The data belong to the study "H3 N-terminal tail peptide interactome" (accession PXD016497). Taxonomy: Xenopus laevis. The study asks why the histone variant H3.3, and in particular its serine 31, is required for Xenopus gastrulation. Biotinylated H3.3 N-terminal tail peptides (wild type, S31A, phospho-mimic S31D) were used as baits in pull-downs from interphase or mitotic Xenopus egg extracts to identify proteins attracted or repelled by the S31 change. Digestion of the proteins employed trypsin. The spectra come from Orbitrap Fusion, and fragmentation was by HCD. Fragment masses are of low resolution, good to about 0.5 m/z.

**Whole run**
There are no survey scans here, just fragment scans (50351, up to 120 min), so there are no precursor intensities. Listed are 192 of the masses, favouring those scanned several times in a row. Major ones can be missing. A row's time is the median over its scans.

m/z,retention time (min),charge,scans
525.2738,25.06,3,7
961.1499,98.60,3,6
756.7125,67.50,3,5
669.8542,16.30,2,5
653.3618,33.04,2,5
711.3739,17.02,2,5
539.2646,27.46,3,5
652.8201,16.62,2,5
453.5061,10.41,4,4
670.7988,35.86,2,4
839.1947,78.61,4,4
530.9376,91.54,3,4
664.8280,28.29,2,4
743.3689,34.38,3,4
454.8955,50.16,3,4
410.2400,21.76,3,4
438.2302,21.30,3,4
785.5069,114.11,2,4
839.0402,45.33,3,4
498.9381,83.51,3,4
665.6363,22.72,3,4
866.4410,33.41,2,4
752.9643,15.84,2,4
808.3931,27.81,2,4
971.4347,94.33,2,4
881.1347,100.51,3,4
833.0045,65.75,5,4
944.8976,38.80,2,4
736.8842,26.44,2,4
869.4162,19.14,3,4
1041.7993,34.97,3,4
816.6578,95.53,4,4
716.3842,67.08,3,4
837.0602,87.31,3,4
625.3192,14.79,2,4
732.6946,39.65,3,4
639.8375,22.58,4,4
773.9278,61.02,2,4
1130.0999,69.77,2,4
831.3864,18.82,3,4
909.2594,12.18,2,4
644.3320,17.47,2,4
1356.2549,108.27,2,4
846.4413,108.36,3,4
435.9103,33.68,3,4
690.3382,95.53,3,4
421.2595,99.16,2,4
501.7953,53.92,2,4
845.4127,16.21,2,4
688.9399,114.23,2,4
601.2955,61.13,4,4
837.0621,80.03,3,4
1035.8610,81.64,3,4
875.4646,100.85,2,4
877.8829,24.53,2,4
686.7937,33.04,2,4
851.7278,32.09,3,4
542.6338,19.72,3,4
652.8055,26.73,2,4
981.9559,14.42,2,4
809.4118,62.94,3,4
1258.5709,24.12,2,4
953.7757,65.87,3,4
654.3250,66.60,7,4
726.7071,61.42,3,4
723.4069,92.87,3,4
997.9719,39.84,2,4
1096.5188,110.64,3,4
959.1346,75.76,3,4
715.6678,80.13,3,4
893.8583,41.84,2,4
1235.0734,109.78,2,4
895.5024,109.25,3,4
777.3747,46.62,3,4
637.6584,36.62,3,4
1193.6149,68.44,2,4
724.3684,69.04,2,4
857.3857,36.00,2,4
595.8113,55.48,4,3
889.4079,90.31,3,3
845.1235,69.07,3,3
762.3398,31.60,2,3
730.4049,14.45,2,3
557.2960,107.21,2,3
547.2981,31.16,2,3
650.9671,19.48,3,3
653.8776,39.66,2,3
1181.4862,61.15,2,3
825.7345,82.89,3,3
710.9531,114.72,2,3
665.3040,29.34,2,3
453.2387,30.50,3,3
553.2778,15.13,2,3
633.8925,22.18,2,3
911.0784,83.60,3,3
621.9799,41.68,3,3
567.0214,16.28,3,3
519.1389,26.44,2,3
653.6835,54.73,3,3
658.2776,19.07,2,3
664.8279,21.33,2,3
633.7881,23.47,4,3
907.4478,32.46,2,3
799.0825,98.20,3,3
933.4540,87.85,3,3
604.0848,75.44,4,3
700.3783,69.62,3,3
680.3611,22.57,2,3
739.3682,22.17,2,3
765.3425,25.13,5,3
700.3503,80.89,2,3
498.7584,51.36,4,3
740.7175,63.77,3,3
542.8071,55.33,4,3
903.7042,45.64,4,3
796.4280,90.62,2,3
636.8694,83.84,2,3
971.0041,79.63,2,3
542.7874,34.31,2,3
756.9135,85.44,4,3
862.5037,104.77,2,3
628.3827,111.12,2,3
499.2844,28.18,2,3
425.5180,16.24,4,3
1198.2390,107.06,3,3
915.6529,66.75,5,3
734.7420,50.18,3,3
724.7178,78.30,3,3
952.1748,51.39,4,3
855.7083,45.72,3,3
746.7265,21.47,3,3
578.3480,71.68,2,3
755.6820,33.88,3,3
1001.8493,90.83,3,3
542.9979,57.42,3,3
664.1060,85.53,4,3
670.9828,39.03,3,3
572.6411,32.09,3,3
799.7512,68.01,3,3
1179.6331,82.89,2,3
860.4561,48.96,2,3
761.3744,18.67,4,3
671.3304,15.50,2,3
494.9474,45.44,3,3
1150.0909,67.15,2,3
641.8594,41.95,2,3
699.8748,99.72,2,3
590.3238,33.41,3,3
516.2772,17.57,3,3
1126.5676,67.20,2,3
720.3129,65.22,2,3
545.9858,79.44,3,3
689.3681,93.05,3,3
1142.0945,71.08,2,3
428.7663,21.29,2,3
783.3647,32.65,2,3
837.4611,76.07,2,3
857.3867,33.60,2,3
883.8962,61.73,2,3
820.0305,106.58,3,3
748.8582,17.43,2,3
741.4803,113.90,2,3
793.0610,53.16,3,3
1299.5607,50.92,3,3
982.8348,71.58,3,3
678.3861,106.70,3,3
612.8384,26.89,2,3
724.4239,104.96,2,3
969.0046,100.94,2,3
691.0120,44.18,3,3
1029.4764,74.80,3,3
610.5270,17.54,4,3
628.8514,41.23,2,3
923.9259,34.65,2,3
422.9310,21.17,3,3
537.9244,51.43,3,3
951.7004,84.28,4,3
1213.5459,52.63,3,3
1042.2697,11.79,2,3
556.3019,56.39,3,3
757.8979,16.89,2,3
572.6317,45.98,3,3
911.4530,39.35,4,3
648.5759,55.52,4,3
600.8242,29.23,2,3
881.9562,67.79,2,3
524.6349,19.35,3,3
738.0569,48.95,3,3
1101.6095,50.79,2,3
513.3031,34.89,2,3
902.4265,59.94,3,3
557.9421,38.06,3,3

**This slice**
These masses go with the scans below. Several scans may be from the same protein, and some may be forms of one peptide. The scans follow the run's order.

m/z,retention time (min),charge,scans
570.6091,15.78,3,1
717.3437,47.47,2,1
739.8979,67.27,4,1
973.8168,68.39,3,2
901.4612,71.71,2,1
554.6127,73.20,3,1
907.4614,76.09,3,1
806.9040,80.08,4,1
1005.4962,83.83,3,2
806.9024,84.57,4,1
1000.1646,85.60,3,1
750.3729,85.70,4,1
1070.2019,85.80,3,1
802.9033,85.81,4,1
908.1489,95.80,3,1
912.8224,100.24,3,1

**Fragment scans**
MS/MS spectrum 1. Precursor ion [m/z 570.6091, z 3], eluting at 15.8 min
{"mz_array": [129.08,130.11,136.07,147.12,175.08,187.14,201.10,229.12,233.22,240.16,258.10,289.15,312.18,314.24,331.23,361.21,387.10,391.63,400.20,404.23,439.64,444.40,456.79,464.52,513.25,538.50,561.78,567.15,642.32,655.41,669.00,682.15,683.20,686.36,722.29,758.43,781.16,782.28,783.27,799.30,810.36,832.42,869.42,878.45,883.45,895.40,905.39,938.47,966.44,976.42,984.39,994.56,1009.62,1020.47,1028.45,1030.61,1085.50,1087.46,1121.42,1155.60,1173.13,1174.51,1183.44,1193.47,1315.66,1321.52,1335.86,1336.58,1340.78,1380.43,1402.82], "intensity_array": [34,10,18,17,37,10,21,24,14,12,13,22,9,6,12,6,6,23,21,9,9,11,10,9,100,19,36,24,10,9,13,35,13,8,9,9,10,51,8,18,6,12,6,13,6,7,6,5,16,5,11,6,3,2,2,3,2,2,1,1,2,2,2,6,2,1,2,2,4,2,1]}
Suggested sequence: IFQKGEEPVDYDGGR
Match confidence: very high
Peak assignments:
  136.07 Imm-Y
  175.08 y1
  233.22 a2
  289.15 y3
  361.21 a3
  387.10 y4-NH3
  391.63 y7++
  404.23 y4
  439.64 y8++
  567.15 y5
  682.15 y6
  683.20 y6 iso1
  686.36 b6-NH3
  799.30 y14++
  832.42 b7
  878.45 y8
  1028.45 b9
  1193.47 y11
  1321.52 y12

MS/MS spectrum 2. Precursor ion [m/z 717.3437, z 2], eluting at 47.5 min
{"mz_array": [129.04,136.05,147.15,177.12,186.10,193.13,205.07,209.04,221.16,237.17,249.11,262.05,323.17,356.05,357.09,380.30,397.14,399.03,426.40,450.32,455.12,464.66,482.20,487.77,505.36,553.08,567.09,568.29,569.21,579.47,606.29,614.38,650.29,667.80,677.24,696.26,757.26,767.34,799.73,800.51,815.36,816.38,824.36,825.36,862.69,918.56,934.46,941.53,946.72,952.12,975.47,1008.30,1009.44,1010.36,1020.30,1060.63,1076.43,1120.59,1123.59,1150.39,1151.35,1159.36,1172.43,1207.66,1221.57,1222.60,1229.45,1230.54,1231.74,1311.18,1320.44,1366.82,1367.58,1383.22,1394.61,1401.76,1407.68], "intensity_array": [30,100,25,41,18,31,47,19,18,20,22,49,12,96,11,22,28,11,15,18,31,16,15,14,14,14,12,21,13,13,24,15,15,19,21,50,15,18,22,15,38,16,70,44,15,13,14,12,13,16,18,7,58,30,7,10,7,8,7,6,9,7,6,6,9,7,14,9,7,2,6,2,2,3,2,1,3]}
Suggested sequence: GFGYGQGAGALVHAE
Match confidence: very high
Peak assignments:
  136.05 Imm-Y
  177.12 a2
  205.07 b2
  262.05 b3
  356.05 y3
  357.09 y3 iso1
  397.14 a4
  455.12 y4
  482.20 b5
  505.36 y11++
  568.29 y5
  650.29 b7-NH3
  696.26 y7
  767.34 y8
  824.36 y9
  825.36 y9 iso1
  934.46 y10-H2O
  1009.44 y11
  1010.36 y11 iso1
  1172.43 y12
  1229.45 y13
  1230.54 y13 iso1

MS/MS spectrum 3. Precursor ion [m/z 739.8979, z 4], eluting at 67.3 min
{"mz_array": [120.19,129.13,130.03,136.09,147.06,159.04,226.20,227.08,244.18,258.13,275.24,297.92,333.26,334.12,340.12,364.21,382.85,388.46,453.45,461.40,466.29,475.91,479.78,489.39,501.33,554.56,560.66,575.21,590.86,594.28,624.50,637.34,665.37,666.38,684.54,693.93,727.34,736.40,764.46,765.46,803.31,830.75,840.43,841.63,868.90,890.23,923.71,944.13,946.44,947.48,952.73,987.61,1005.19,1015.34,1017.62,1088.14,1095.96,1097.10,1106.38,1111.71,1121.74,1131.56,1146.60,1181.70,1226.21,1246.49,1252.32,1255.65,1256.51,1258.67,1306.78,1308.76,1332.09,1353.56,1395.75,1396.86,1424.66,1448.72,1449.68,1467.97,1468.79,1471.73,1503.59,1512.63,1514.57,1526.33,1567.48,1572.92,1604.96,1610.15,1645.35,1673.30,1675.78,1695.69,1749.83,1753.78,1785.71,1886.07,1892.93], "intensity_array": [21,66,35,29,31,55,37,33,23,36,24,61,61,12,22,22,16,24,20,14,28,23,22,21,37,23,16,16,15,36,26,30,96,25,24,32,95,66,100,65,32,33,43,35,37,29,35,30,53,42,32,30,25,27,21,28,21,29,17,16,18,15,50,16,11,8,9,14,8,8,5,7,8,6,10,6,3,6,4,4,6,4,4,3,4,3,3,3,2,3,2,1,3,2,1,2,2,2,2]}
Suggested sequence: RIPVQAVW(+31.99)AGWGHASENPKLPELLQK
Match confidence: moderate
Runners-up: RIPVQAVWAGW(+31.99)GHASENPKLPELLQK, very low
Localization is not certain.
Peak assignments (best match):
  129.13 a1 or y1-H2O
  136.09 b2++
  147.06 y1
  159.04 Imm-W
  258.13 y2-NH3
  275.24 y2
  297.92 b5++
  333.26 b6++
  364.21 y6++
  382.85 b7++
  466.29 b4
  501.33 y4
  554.56 y15+++
  594.28 b5
  637.34 a6
  665.37 b6
  666.38 b6 iso1
  727.34 y6
  764.46 b7
  830.75 y15++
  840.43 y7
  923.71 y16++
  946.44 b17++
  952.73 y17++
  1088.14 y19-H2O++
  1097.10 y19++
  1146.60 y20++
  1246.49 y22++
  1308.76 y11
  1353.56 b12
  1395.75 y12
  1396.86 y12 iso1
  1448.72 y13-H2O
  1449.68 y13-H2O iso1

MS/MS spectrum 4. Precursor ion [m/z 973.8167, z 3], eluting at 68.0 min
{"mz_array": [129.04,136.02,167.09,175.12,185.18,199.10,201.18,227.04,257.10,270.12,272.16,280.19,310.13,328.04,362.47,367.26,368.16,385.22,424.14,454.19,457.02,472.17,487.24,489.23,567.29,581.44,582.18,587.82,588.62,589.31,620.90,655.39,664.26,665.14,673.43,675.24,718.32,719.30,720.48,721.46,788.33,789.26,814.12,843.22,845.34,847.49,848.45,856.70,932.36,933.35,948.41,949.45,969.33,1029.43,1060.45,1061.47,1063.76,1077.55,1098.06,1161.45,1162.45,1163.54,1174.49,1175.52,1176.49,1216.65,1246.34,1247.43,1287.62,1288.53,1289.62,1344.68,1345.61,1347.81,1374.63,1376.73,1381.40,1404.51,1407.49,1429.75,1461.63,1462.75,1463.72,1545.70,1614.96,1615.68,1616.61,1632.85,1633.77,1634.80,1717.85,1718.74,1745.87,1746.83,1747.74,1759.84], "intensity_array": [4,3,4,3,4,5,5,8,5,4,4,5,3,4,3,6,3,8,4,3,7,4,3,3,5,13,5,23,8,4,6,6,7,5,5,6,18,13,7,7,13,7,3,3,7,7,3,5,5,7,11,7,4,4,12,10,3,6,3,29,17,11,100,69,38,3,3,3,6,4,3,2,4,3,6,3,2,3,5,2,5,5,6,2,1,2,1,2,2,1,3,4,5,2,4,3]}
Suggested sequence: RN(+0.98)SQTSLGSQTPSLSSLPETEPLTTMR
Match confidence: moderate
Runners-up: RNSQ(+0.98)TSLGSQTPSLSSLPETEPLTTMR, very low
Localization is not certain.
Peak assignments (best match):
  129.04 a1
  175.12 y1
  272.16 b2
  424.14 y7++
  487.24 b4
  581.44 b11++
  587.82 y10++
  673.43 b13++
  675.24 b6
  718.32 y6
  788.33 b7
  789.26 b7 iso1
  845.34 b8
  847.49 y7
  848.45 y7 iso1
  932.36 b9
  948.41 y8
  949.45 y8 iso1
  1060.45 b10
  1077.55 y9
  1161.45 b11
  1162.45 b11 iso1
  1174.49 y10
  1175.52 y10 iso1
  1287.62 y11
  1288.53 y11 iso1
  1345.61 b13
  1374.63 y12
  1461.63 y13
  1462.75 y13 iso1
  1545.70 b15
  1615.68 b16-NH3
  1616.61 b16-NH3 iso1
  1632.85 b16
  1633.77 b16 iso1
  1745.87 b17
  1746.83 b17 iso1

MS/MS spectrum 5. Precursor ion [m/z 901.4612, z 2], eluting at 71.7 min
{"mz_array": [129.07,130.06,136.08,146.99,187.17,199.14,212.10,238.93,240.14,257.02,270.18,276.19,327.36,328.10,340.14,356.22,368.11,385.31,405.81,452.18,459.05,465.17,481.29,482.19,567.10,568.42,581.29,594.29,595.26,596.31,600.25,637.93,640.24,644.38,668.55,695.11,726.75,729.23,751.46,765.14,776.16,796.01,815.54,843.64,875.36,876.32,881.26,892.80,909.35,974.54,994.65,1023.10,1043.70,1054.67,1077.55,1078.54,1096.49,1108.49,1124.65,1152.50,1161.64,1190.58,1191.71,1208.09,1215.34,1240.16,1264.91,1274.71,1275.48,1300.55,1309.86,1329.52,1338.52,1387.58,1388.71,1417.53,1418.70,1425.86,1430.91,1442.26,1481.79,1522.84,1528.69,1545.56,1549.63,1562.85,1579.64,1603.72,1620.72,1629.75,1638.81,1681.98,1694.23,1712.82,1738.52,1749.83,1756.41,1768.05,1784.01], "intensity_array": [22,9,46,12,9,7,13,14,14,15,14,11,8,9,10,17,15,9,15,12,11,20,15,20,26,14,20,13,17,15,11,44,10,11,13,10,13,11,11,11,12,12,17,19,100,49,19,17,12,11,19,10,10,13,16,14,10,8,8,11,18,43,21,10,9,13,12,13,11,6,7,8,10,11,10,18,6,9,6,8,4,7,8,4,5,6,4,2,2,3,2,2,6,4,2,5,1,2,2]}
Suggested sequence: QQQNIICVPPELYEK
Match confidence: very high
Peak assignments:
  129.07 y1-H2O
  136.08 Imm-Y
  146.99 y1
  257.02 b2
  276.19 y2
  368.11 b3-NH3
  482.19 b4-NH3
  594.29 b5-H2O
  595.26 b5-NH3
  875.36 y7
  876.32 y7 iso1
  909.35 b8-H2O
  974.54 y8
  1077.55 y9
  1190.58 y10
  1191.71 y10 iso1
  1417.53 y12
  1418.70 y12 iso1
  1528.69 y13-NH3
  1638.81 b14-NH3

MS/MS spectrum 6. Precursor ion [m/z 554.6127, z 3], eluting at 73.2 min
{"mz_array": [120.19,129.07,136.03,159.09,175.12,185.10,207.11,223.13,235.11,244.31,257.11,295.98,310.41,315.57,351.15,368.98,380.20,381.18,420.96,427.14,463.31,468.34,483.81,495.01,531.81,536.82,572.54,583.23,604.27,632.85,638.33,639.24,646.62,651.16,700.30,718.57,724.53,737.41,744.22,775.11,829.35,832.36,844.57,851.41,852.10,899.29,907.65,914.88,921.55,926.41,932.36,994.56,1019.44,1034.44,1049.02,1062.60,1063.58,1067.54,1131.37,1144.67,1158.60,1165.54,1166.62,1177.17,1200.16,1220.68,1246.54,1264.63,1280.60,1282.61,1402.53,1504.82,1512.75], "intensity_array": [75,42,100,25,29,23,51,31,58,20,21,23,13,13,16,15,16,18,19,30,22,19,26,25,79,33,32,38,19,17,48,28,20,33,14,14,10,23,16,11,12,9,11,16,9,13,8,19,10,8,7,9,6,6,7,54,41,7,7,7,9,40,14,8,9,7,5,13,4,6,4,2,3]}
Suggested sequence: FSYVCPDLVKEFSK
Match confidence: very high
Peak assignments:
  120.19 Imm-F
  129.07 y1-H2O
  136.03 Imm-Y
  207.11 a2
  235.11 b2
  380.20 b3-H2O
  381.18 y3
  463.31 b8++
  531.81 y9++
  583.23 y10++
  638.33 y5
  737.41 y6
  1062.60 y9
  1063.58 y9 iso1
  1165.54 y10
  1166.62 y10 iso1
  1264.63 y11

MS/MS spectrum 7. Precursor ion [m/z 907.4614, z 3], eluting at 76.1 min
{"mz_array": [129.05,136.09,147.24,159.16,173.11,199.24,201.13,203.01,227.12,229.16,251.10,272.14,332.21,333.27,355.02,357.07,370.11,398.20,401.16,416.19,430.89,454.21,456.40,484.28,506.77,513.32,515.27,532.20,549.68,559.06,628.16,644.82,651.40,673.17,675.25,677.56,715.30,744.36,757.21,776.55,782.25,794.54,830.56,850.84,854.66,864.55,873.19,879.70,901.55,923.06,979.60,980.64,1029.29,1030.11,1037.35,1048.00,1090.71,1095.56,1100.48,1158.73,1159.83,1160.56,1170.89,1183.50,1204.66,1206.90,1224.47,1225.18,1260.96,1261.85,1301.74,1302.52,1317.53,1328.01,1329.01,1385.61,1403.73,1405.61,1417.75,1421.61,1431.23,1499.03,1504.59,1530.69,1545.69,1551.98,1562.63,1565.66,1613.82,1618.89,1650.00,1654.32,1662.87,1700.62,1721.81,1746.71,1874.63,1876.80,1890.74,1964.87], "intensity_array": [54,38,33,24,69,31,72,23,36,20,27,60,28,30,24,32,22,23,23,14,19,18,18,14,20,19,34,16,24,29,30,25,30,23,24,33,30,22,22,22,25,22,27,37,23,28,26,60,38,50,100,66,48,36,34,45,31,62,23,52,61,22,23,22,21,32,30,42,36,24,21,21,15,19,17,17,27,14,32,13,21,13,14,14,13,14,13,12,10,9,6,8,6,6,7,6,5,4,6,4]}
Suggested sequence: SLAMEMVLSGDRISAQEAQQAGLVSK isolated at M+1
Match confidence: moderate
Runners-up: SLAMEMVLSGDRISAQ(+0.98)EAQQAGLVSK, very low
Deamidation and a 13C precursor both add about 1 Da.
Peak assignments (best match):
  129.05 y1-H2O
  147.24 y1
  173.11 a2
  201.13 b2
  272.14 b3
  332.21 b6++
  333.27 y3
  532.20 b5
  715.30 y14++
  744.36 b7-H2O
  830.56 y8
  850.84 y16++
  879.70 y17++
  901.55 y9
  923.06 y18++
  979.60 y19++
  1029.29 y20++
  1158.73 y11
  1224.47 y23++
  1403.73 b13
  1700.62 y16

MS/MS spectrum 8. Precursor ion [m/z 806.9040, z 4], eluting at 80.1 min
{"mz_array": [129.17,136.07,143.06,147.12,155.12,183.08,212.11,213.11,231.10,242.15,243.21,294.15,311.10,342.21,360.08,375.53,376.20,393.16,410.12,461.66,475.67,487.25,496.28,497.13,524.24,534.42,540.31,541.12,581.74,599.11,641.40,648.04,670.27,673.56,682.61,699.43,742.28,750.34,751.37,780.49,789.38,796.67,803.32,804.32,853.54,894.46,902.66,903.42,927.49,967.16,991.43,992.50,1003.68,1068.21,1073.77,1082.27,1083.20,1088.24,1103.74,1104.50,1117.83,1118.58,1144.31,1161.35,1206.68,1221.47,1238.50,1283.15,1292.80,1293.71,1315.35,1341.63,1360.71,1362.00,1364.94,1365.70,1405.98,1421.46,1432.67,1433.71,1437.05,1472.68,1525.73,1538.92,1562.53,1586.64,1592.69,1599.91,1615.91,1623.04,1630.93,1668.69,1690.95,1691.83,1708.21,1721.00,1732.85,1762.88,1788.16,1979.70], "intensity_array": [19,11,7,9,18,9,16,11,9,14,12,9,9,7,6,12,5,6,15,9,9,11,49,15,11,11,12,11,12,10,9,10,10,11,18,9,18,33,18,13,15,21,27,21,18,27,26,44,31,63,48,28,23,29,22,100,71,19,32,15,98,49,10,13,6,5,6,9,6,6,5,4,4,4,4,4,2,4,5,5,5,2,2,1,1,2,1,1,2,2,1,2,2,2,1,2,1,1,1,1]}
Suggested sequence: MAERAEDFPNLFRQVQTEAPGSPIFVM(+15.99)K
Match confidence: very high
Peak assignments:
  129.17 y1-H2O
  147.12 y1
  294.15 y2
  393.16 y3
  475.67 b8++
  496.28 y9++
  524.24 b9++
  540.31 y4
  581.74 b10++
  670.27 b6-H2O
  750.34 y6
  751.37 y6 iso1
  789.38 b13++
  803.32 b7
  853.54 b14++
  894.46 y8
  902.66 y16++
  903.42 b15++
  967.16 b16++
  991.43 y9
  992.50 y9 iso1
  1082.27 b18++
  1117.83 b19++
  1144.31 b10-NH3
  1161.35 b10
  1238.50 b22++
  1292.80 y12
  1293.71 y12 iso1
  1421.46 b12

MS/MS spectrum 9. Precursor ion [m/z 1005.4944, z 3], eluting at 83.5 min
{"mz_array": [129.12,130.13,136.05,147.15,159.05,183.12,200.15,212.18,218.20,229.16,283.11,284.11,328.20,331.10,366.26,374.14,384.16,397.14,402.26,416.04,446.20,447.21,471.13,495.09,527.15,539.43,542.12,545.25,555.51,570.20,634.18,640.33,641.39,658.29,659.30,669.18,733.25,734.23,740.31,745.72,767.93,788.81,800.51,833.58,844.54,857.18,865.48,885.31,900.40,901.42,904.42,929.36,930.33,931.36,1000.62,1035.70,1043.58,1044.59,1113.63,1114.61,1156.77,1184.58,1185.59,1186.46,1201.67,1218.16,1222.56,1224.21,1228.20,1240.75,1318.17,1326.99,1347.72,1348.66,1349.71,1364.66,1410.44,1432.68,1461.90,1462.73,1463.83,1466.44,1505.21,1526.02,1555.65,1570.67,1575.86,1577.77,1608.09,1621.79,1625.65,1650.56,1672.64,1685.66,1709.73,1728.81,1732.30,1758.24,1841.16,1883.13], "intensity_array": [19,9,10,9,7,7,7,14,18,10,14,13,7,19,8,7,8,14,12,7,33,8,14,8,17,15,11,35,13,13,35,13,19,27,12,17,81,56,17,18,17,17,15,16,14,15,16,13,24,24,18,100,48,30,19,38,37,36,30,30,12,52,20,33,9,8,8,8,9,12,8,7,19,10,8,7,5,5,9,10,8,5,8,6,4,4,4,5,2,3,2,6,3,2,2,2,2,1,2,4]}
Suggested sequence: M(+15.99)ADHYVPVPGGANNNNYANVELIVDIAK
Match confidence: very high
Peak assignments:
  129.12 y1-H2O
  136.05 Imm-Y
  147.15 y1
  200.15 y2-H2O
  218.20 y2
  331.10 y3
  446.20 y4
  447.21 y4 iso1
  471.13 b4
  542.12 b10++
  545.25 y5
  634.18 b5
  640.33 y6-H2O
  641.39 y6-NH3
  658.29 y6
  659.30 y6 iso1
  733.25 b6
  788.81 y14++
  900.40 y8
  929.36 b8
  930.33 b8 iso1
  1043.58 y20++
  1113.63 y10
  1184.58 y11
  1185.59 y11 iso1
  1347.72 y12
  1348.66 y12 iso1
  1575.86 y14
  1650.56 b16-NH3

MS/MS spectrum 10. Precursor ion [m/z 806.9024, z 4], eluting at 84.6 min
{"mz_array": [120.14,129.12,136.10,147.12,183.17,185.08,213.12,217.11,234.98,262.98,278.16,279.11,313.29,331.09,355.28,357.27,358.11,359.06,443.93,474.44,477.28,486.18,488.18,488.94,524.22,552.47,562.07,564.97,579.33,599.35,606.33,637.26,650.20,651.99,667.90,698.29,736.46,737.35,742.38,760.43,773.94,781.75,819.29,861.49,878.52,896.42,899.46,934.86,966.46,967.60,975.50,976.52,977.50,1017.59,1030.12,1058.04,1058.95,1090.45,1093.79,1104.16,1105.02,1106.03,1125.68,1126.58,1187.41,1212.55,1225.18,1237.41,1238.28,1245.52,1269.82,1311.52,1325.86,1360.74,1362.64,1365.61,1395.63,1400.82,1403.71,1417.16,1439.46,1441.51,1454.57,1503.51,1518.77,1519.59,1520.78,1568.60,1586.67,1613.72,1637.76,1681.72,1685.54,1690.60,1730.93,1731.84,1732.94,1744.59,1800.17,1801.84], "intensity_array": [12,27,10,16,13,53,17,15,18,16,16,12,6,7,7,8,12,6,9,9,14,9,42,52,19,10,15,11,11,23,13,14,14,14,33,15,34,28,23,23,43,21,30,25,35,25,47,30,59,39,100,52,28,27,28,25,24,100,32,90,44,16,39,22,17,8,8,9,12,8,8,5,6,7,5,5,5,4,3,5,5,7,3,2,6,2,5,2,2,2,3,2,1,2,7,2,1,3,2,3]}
Suggested sequence: M(+15.99)AERAEDFPNLFRQVQTEAPGSPIFVMK
Match confidence: very high
Peak assignments:
  120.14 Imm-F
  129.12 y1-H2O
  147.12 y1
  262.98 y4++
  278.16 y2
  486.18 b4-H2O
  488.18 y9++
  524.22 y4
  637.26 y5
  819.29 b7
  861.49 b14++ or y8-NH3
  878.52 y8
  966.46 b8
  967.60 b8 iso1
  975.50 y9
  976.52 y9 iso1
  1090.45 b18++
  1125.68 b19++
  1325.86 y23++
  1439.46 y25++

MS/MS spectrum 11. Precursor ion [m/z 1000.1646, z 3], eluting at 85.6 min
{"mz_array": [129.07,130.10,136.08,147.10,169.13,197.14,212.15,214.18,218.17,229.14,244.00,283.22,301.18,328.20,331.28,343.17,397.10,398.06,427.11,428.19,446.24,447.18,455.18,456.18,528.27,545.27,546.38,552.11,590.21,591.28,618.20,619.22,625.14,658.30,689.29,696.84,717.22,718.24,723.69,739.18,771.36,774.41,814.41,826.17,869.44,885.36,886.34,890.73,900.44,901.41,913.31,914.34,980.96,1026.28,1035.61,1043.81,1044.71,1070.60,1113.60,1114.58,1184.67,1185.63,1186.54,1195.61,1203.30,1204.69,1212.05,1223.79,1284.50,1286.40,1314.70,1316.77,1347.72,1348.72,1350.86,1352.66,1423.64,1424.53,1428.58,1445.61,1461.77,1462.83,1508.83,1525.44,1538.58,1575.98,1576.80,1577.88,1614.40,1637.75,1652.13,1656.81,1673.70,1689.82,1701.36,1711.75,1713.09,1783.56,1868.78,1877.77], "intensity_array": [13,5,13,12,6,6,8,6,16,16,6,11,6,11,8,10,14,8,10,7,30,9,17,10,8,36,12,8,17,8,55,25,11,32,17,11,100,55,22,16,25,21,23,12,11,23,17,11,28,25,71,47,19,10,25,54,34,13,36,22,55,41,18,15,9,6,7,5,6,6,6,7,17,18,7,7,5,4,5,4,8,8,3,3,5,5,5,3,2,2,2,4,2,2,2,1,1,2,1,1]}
Against scan 9, the neutral mass is about 15.99 Da lighter. Recurring here: scan 9's y4, y5, y6, y8, y10, y11, y12 and y20++. Shifted by that mass: scan 9's b4 to 455.18, b5 to 618.20, b6 to 717.22, b8 to 913.31.
Suggested sequence: MADHYVPVPGGANNNNYANVELIVDIAK
Match confidence: very high
Peak assignments:
  129.07 y1-H2O
  136.08 Imm-Y
  147.10 y1
  218.17 y2
  331.28 y3
  427.11 a4
  446.24 y4
  447.18 y4 iso1
  455.18 b4
  528.27 y5-NH3
  545.27 y5
  546.38 y5 iso1
  590.21 a5
  618.20 b5
  619.22 b5 iso1
  658.30 y6
  689.29 a6
  717.22 b6
  718.24 b6 iso1
  771.36 y7
  814.41 b7
  826.17 b16++
  885.36 a8
  900.44 y8
  913.31 b8
  914.34 b8 iso1
  1043.81 y20++
  1113.60 y10
  1184.67 y11
  1185.63 y11 iso1
  1195.61 b12
  1347.72 y12
  1348.72 y12 iso1
  1423.64 b14
  1424.53 b14 iso1
  1461.77 y13
  1462.83 y13 iso1
  1689.82 y15
  1868.78 b18-NH3

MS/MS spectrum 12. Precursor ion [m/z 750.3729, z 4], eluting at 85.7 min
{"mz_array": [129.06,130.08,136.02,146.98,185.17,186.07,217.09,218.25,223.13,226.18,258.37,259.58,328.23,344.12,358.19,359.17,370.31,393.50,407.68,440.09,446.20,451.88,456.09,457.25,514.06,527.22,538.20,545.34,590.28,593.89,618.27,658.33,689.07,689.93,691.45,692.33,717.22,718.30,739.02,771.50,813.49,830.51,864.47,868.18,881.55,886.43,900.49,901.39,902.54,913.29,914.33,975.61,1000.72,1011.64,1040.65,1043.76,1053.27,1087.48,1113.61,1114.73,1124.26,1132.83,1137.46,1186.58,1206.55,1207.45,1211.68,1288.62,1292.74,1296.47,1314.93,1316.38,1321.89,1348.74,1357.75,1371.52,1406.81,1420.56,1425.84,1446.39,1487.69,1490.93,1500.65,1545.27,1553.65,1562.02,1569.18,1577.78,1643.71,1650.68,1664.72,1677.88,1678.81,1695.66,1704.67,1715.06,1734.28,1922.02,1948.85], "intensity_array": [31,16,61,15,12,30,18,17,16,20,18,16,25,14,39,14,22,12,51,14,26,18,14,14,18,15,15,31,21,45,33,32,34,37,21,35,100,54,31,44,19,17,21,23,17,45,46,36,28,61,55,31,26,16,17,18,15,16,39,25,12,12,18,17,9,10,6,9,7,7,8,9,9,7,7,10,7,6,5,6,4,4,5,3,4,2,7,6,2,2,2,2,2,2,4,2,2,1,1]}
Same neutral mass as scan 11, at another charge and at about the same time. Shared peaks include that scan's y1, y4, y5, y6, y7, y8, y10 and y20++.
Suggested sequence: MADHYVPVPGGANNNNYANVELIVDIAK
Match confidence: very high
Peak assignments:
  129.06 y1-H2O
  136.02 Imm-Y
  146.98 y1
  407.68 b7++
  446.20 y4
  527.22 y5-H2O
  545.34 y5
  618.27 b5
  658.33 y6
  717.22 b6
  718.30 b6 iso1
  771.50 y7
  900.49 y8
  913.29 b8
  1000.72 b19++
  1043.76 y20++
  1113.61 y10

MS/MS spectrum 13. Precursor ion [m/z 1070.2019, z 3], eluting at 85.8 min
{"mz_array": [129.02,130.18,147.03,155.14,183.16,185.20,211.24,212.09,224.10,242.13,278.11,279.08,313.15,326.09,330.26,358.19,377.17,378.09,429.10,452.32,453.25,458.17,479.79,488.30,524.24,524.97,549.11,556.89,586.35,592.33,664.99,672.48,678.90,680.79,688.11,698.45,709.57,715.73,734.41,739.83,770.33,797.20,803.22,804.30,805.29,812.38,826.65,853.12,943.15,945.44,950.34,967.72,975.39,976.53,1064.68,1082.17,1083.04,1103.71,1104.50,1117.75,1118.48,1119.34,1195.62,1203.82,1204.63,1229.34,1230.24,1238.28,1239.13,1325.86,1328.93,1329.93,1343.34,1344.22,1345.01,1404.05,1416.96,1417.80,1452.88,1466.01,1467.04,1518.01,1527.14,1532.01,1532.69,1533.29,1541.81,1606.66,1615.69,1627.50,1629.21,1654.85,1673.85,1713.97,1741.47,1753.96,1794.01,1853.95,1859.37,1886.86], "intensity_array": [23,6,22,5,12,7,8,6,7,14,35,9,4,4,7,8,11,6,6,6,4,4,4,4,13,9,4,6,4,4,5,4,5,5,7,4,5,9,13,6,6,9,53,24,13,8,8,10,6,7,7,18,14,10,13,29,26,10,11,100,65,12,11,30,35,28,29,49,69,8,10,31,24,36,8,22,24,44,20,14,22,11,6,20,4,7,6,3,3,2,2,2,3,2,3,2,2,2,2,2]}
Compared with scan 10, this peptide measures about 16.00 Da lighter. The peaks in common include scan 10's y1, y2, y4, y9 and y23++. Moved by the same mass, divided by the ion's charge: that scan's b7 to 803.22, b8 to 950.34, b18++ to 1082.17, b19++ to 1117.75.
Suggested sequence: MAERAEDFPNLFRQVQTEAPGSPIFVMK
Match confidence: very high
Peak assignments:
  129.02 y1-H2O
  147.03 y1
  278.11 y2
  377.17 y3
  524.24 y4
  688.11 b6
  734.41 y6
  803.22 b7
  804.30 b7 iso1
  853.12 b14++
  950.34 b8
  967.72 y17++
  975.39 y9
  976.53 y9 iso1
  1082.17 b18++
  1117.75 b19++
  1203.82 y21++
  1238.28 b22++
  1325.86 y23++
  1343.34 b24++
  1416.96 b25++
  1466.01 b26++
  1532.01 b27++

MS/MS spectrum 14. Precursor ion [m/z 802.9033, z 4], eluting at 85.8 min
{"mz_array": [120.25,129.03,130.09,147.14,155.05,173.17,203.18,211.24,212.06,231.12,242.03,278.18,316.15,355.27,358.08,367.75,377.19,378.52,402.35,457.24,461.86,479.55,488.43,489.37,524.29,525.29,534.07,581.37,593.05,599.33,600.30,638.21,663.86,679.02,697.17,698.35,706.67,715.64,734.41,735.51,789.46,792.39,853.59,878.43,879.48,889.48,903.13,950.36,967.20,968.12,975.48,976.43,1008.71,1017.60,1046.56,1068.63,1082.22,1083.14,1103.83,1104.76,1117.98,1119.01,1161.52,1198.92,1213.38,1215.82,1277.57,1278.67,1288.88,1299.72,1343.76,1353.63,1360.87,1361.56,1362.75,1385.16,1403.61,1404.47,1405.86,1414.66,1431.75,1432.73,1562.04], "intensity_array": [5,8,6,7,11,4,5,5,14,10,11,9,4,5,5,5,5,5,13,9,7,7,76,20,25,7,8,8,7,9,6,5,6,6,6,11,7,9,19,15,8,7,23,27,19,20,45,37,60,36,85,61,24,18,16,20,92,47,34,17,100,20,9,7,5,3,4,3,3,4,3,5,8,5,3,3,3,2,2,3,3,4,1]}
The same neutral mass as scan 13, in a different charge state and at about the same time. The peaks in common include scan 13's b18++, b19++, y1, y2, y3, y4, y6 and y9.
Suggested sequence: MAERAEDFPNLFRQVQTEAPGSPIFVMK
Match confidence: very high
Peak assignments:
  129.03 y1-H2O
  147.14 y1
  203.18 b2
  278.18 y2
  367.75 y6++
  377.19 y3
  402.35 b7++
  488.43 y9++
  524.29 y4
  525.29 y4 iso1
  581.37 b10++
  734.41 y6
  789.46 b13++
  853.59 b14++
  878.43 y8
  879.48 y8 iso1
  903.13 b15++
  950.36 b8
  967.20 b16++
  975.48 y9
  976.43 y9 iso1
  1008.71 b17-H2O++
  1017.60 b17++
  1046.56 y10
  1082.22 b18++
  1117.98 b19++
  1161.52 b10
  1277.57 b23-H2O++
  1403.61 b12-H2O
  1404.47 b12-H2O iso1

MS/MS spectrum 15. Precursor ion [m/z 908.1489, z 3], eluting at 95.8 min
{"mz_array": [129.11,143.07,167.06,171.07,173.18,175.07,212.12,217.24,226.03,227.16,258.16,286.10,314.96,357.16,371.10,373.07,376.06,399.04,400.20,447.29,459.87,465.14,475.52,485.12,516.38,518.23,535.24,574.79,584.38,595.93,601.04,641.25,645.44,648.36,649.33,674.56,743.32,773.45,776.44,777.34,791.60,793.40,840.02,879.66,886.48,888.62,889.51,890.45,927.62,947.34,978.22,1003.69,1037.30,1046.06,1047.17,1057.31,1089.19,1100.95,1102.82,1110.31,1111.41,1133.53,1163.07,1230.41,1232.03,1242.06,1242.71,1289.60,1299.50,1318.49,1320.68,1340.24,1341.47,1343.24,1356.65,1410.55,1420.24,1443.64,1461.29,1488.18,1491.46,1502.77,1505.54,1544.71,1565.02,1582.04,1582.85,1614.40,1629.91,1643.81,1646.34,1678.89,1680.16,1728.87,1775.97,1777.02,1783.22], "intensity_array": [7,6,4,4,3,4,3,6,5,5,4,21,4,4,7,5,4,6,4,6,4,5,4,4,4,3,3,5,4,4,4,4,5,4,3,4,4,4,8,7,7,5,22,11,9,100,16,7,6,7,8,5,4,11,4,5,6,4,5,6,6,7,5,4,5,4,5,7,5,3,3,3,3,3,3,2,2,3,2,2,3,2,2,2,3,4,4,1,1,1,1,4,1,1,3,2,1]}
Suggested sequence: AVDLFSENAPPPEINEILNGDIVKK
Match confidence: high
Peak assignments:
  143.07 a2
  171.07 b2
  286.10 b3
  357.16 y3-NH3
  399.04 b4
  584.38 y5-H2O
  641.25 y6-H2O
  773.45 y7
  791.60 y14++
  840.02 y15++
  879.66 y16-H2O++
  886.48 y8
  888.62 y16++
  947.34 b9
  1089.19 y20++
  1242.71 y11
  1678.89 y15
  1775.97 y16
  1777.02 y16 iso1

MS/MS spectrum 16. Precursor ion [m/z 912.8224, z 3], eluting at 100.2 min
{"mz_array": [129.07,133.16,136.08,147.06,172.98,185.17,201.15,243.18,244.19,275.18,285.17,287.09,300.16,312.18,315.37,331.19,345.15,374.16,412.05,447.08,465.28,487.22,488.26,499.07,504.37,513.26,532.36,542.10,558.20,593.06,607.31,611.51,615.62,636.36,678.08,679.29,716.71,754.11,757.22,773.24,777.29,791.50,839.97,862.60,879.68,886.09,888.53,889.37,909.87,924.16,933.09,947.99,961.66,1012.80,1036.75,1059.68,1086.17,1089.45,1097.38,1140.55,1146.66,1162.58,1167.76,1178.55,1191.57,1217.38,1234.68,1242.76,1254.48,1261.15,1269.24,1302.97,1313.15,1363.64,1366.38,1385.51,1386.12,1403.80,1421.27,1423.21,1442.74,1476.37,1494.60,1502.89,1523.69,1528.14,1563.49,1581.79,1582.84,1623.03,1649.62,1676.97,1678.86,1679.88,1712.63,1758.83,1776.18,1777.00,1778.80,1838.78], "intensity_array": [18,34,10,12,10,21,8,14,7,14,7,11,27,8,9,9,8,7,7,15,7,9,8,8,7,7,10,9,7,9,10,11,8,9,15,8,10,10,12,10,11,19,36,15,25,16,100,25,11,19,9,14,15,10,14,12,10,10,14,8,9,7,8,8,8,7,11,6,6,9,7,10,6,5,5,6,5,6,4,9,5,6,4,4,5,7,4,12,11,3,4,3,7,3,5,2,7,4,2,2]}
Suggested sequence: ALDLFSENAPPPEINEILNGDIVKK
Match confidence: very high
Peak assignments:
  129.07 y1-H2O
  147.06 y1
  185.17 b2
  275.18 y2
  300.16 b3
  374.16 y3
  487.22 y4
  532.36 a5
  773.24 y7
  791.50 y14++
  839.97 y15++
  879.68 y16-H2O++
  888.53 y16++
  924.16 y17++
  961.66 b9
  1036.75 y19-H2O++
  1089.45 y20++
  1162.58 y21++
  1242.76 y11
  1363.64 b13-H2O
  1494.60 b14
  1581.79 y14
  1582.84 y14 iso1
  1678.86 y15
  1679.88 y15 iso1

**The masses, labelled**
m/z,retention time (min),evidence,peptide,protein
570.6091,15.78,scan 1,IFQKGEEPVDYDGGR,pdia6.S
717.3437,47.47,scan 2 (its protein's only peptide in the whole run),GFGYGQGAGALVHAE,csrp2.S (rests on one peptide)
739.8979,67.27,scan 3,RIPVQAVW(+31.99)AGWGHASENPKLPELLQK (site uncertain),acetyl-CoA carboxylase (A0A1L8HZX3)
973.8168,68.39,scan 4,RN(+0.98)SQTSLGSQTPSLSSLPETEPLTTMR (site uncertain),acetyl-CoA carboxylase (A0A1L8HZX3)
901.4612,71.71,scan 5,QQQNIICVPPELYEK,acetyl-CoA carboxylase (A0A1L8HZX3)
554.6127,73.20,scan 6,FSYVCPDLVKEFSK,actr3-b (or a close relative)
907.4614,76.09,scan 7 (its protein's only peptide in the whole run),SLAMEMVLSGDRISAQEAQQAGLVSK isolated at M+1 (uncertain),"echs1.L, if the peptide is right (rests on one peptide)"
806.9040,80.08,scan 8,MAERAEDFPNLFRQVQTEAPGSPIFVM(+15.99)K,acetyl-CoA carboxylase (A0A1L8HZX3)
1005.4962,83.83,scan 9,M(+15.99)ADHYVPVPGGANNNNYANVELIVDIAK,acetyl-CoA carboxylase (A0A1L8HZX3)
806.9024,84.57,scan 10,M(+15.99)AERAEDFPNLFRQVQTEAPGSPIFVMK,acetyl-CoA carboxylase (A0A1L8HZX3)
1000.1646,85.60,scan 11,MADHYVPVPGGANNNNYANVELIVDIAK,acetyl-CoA carboxylase (A0A1L8HZX3)
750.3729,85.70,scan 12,MADHYVPVPGGANNNNYANVELIVDIAK,acetyl-CoA carboxylase (A0A1L8HZX3)
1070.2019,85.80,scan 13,MAERAEDFPNLFRQVQTEAPGSPIFVMK,acetyl-CoA carboxylase (A0A1L8HZX3)
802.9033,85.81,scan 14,MAERAEDFPNLFRQVQTEAPGSPIFVMK,acetyl-CoA carboxylase (A0A1L8HZX3)
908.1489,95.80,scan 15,AVDLFSENAPPPEINEILNGDIVKK,pdia6.S
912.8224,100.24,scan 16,ALDLFSENAPPPEINEILNGDIVKK,a variant or close relative of pdia6.S

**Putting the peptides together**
- Scans 1, 15 and 16: 3 peptides of Protein disulfide-isomerase A6 (pdia6.S, Q7ZWN2) or of its close relatives.
- Scans 3, 4, 5, 8, 9, 10, 11, 12, 13 and 14: 5 peptides of acetyl-CoA carboxylase (LOC108715603, A0A1L8HZX3). These scans cover residues 152-178, 273-326, 377-391 and 426-453 of its 2426 residues.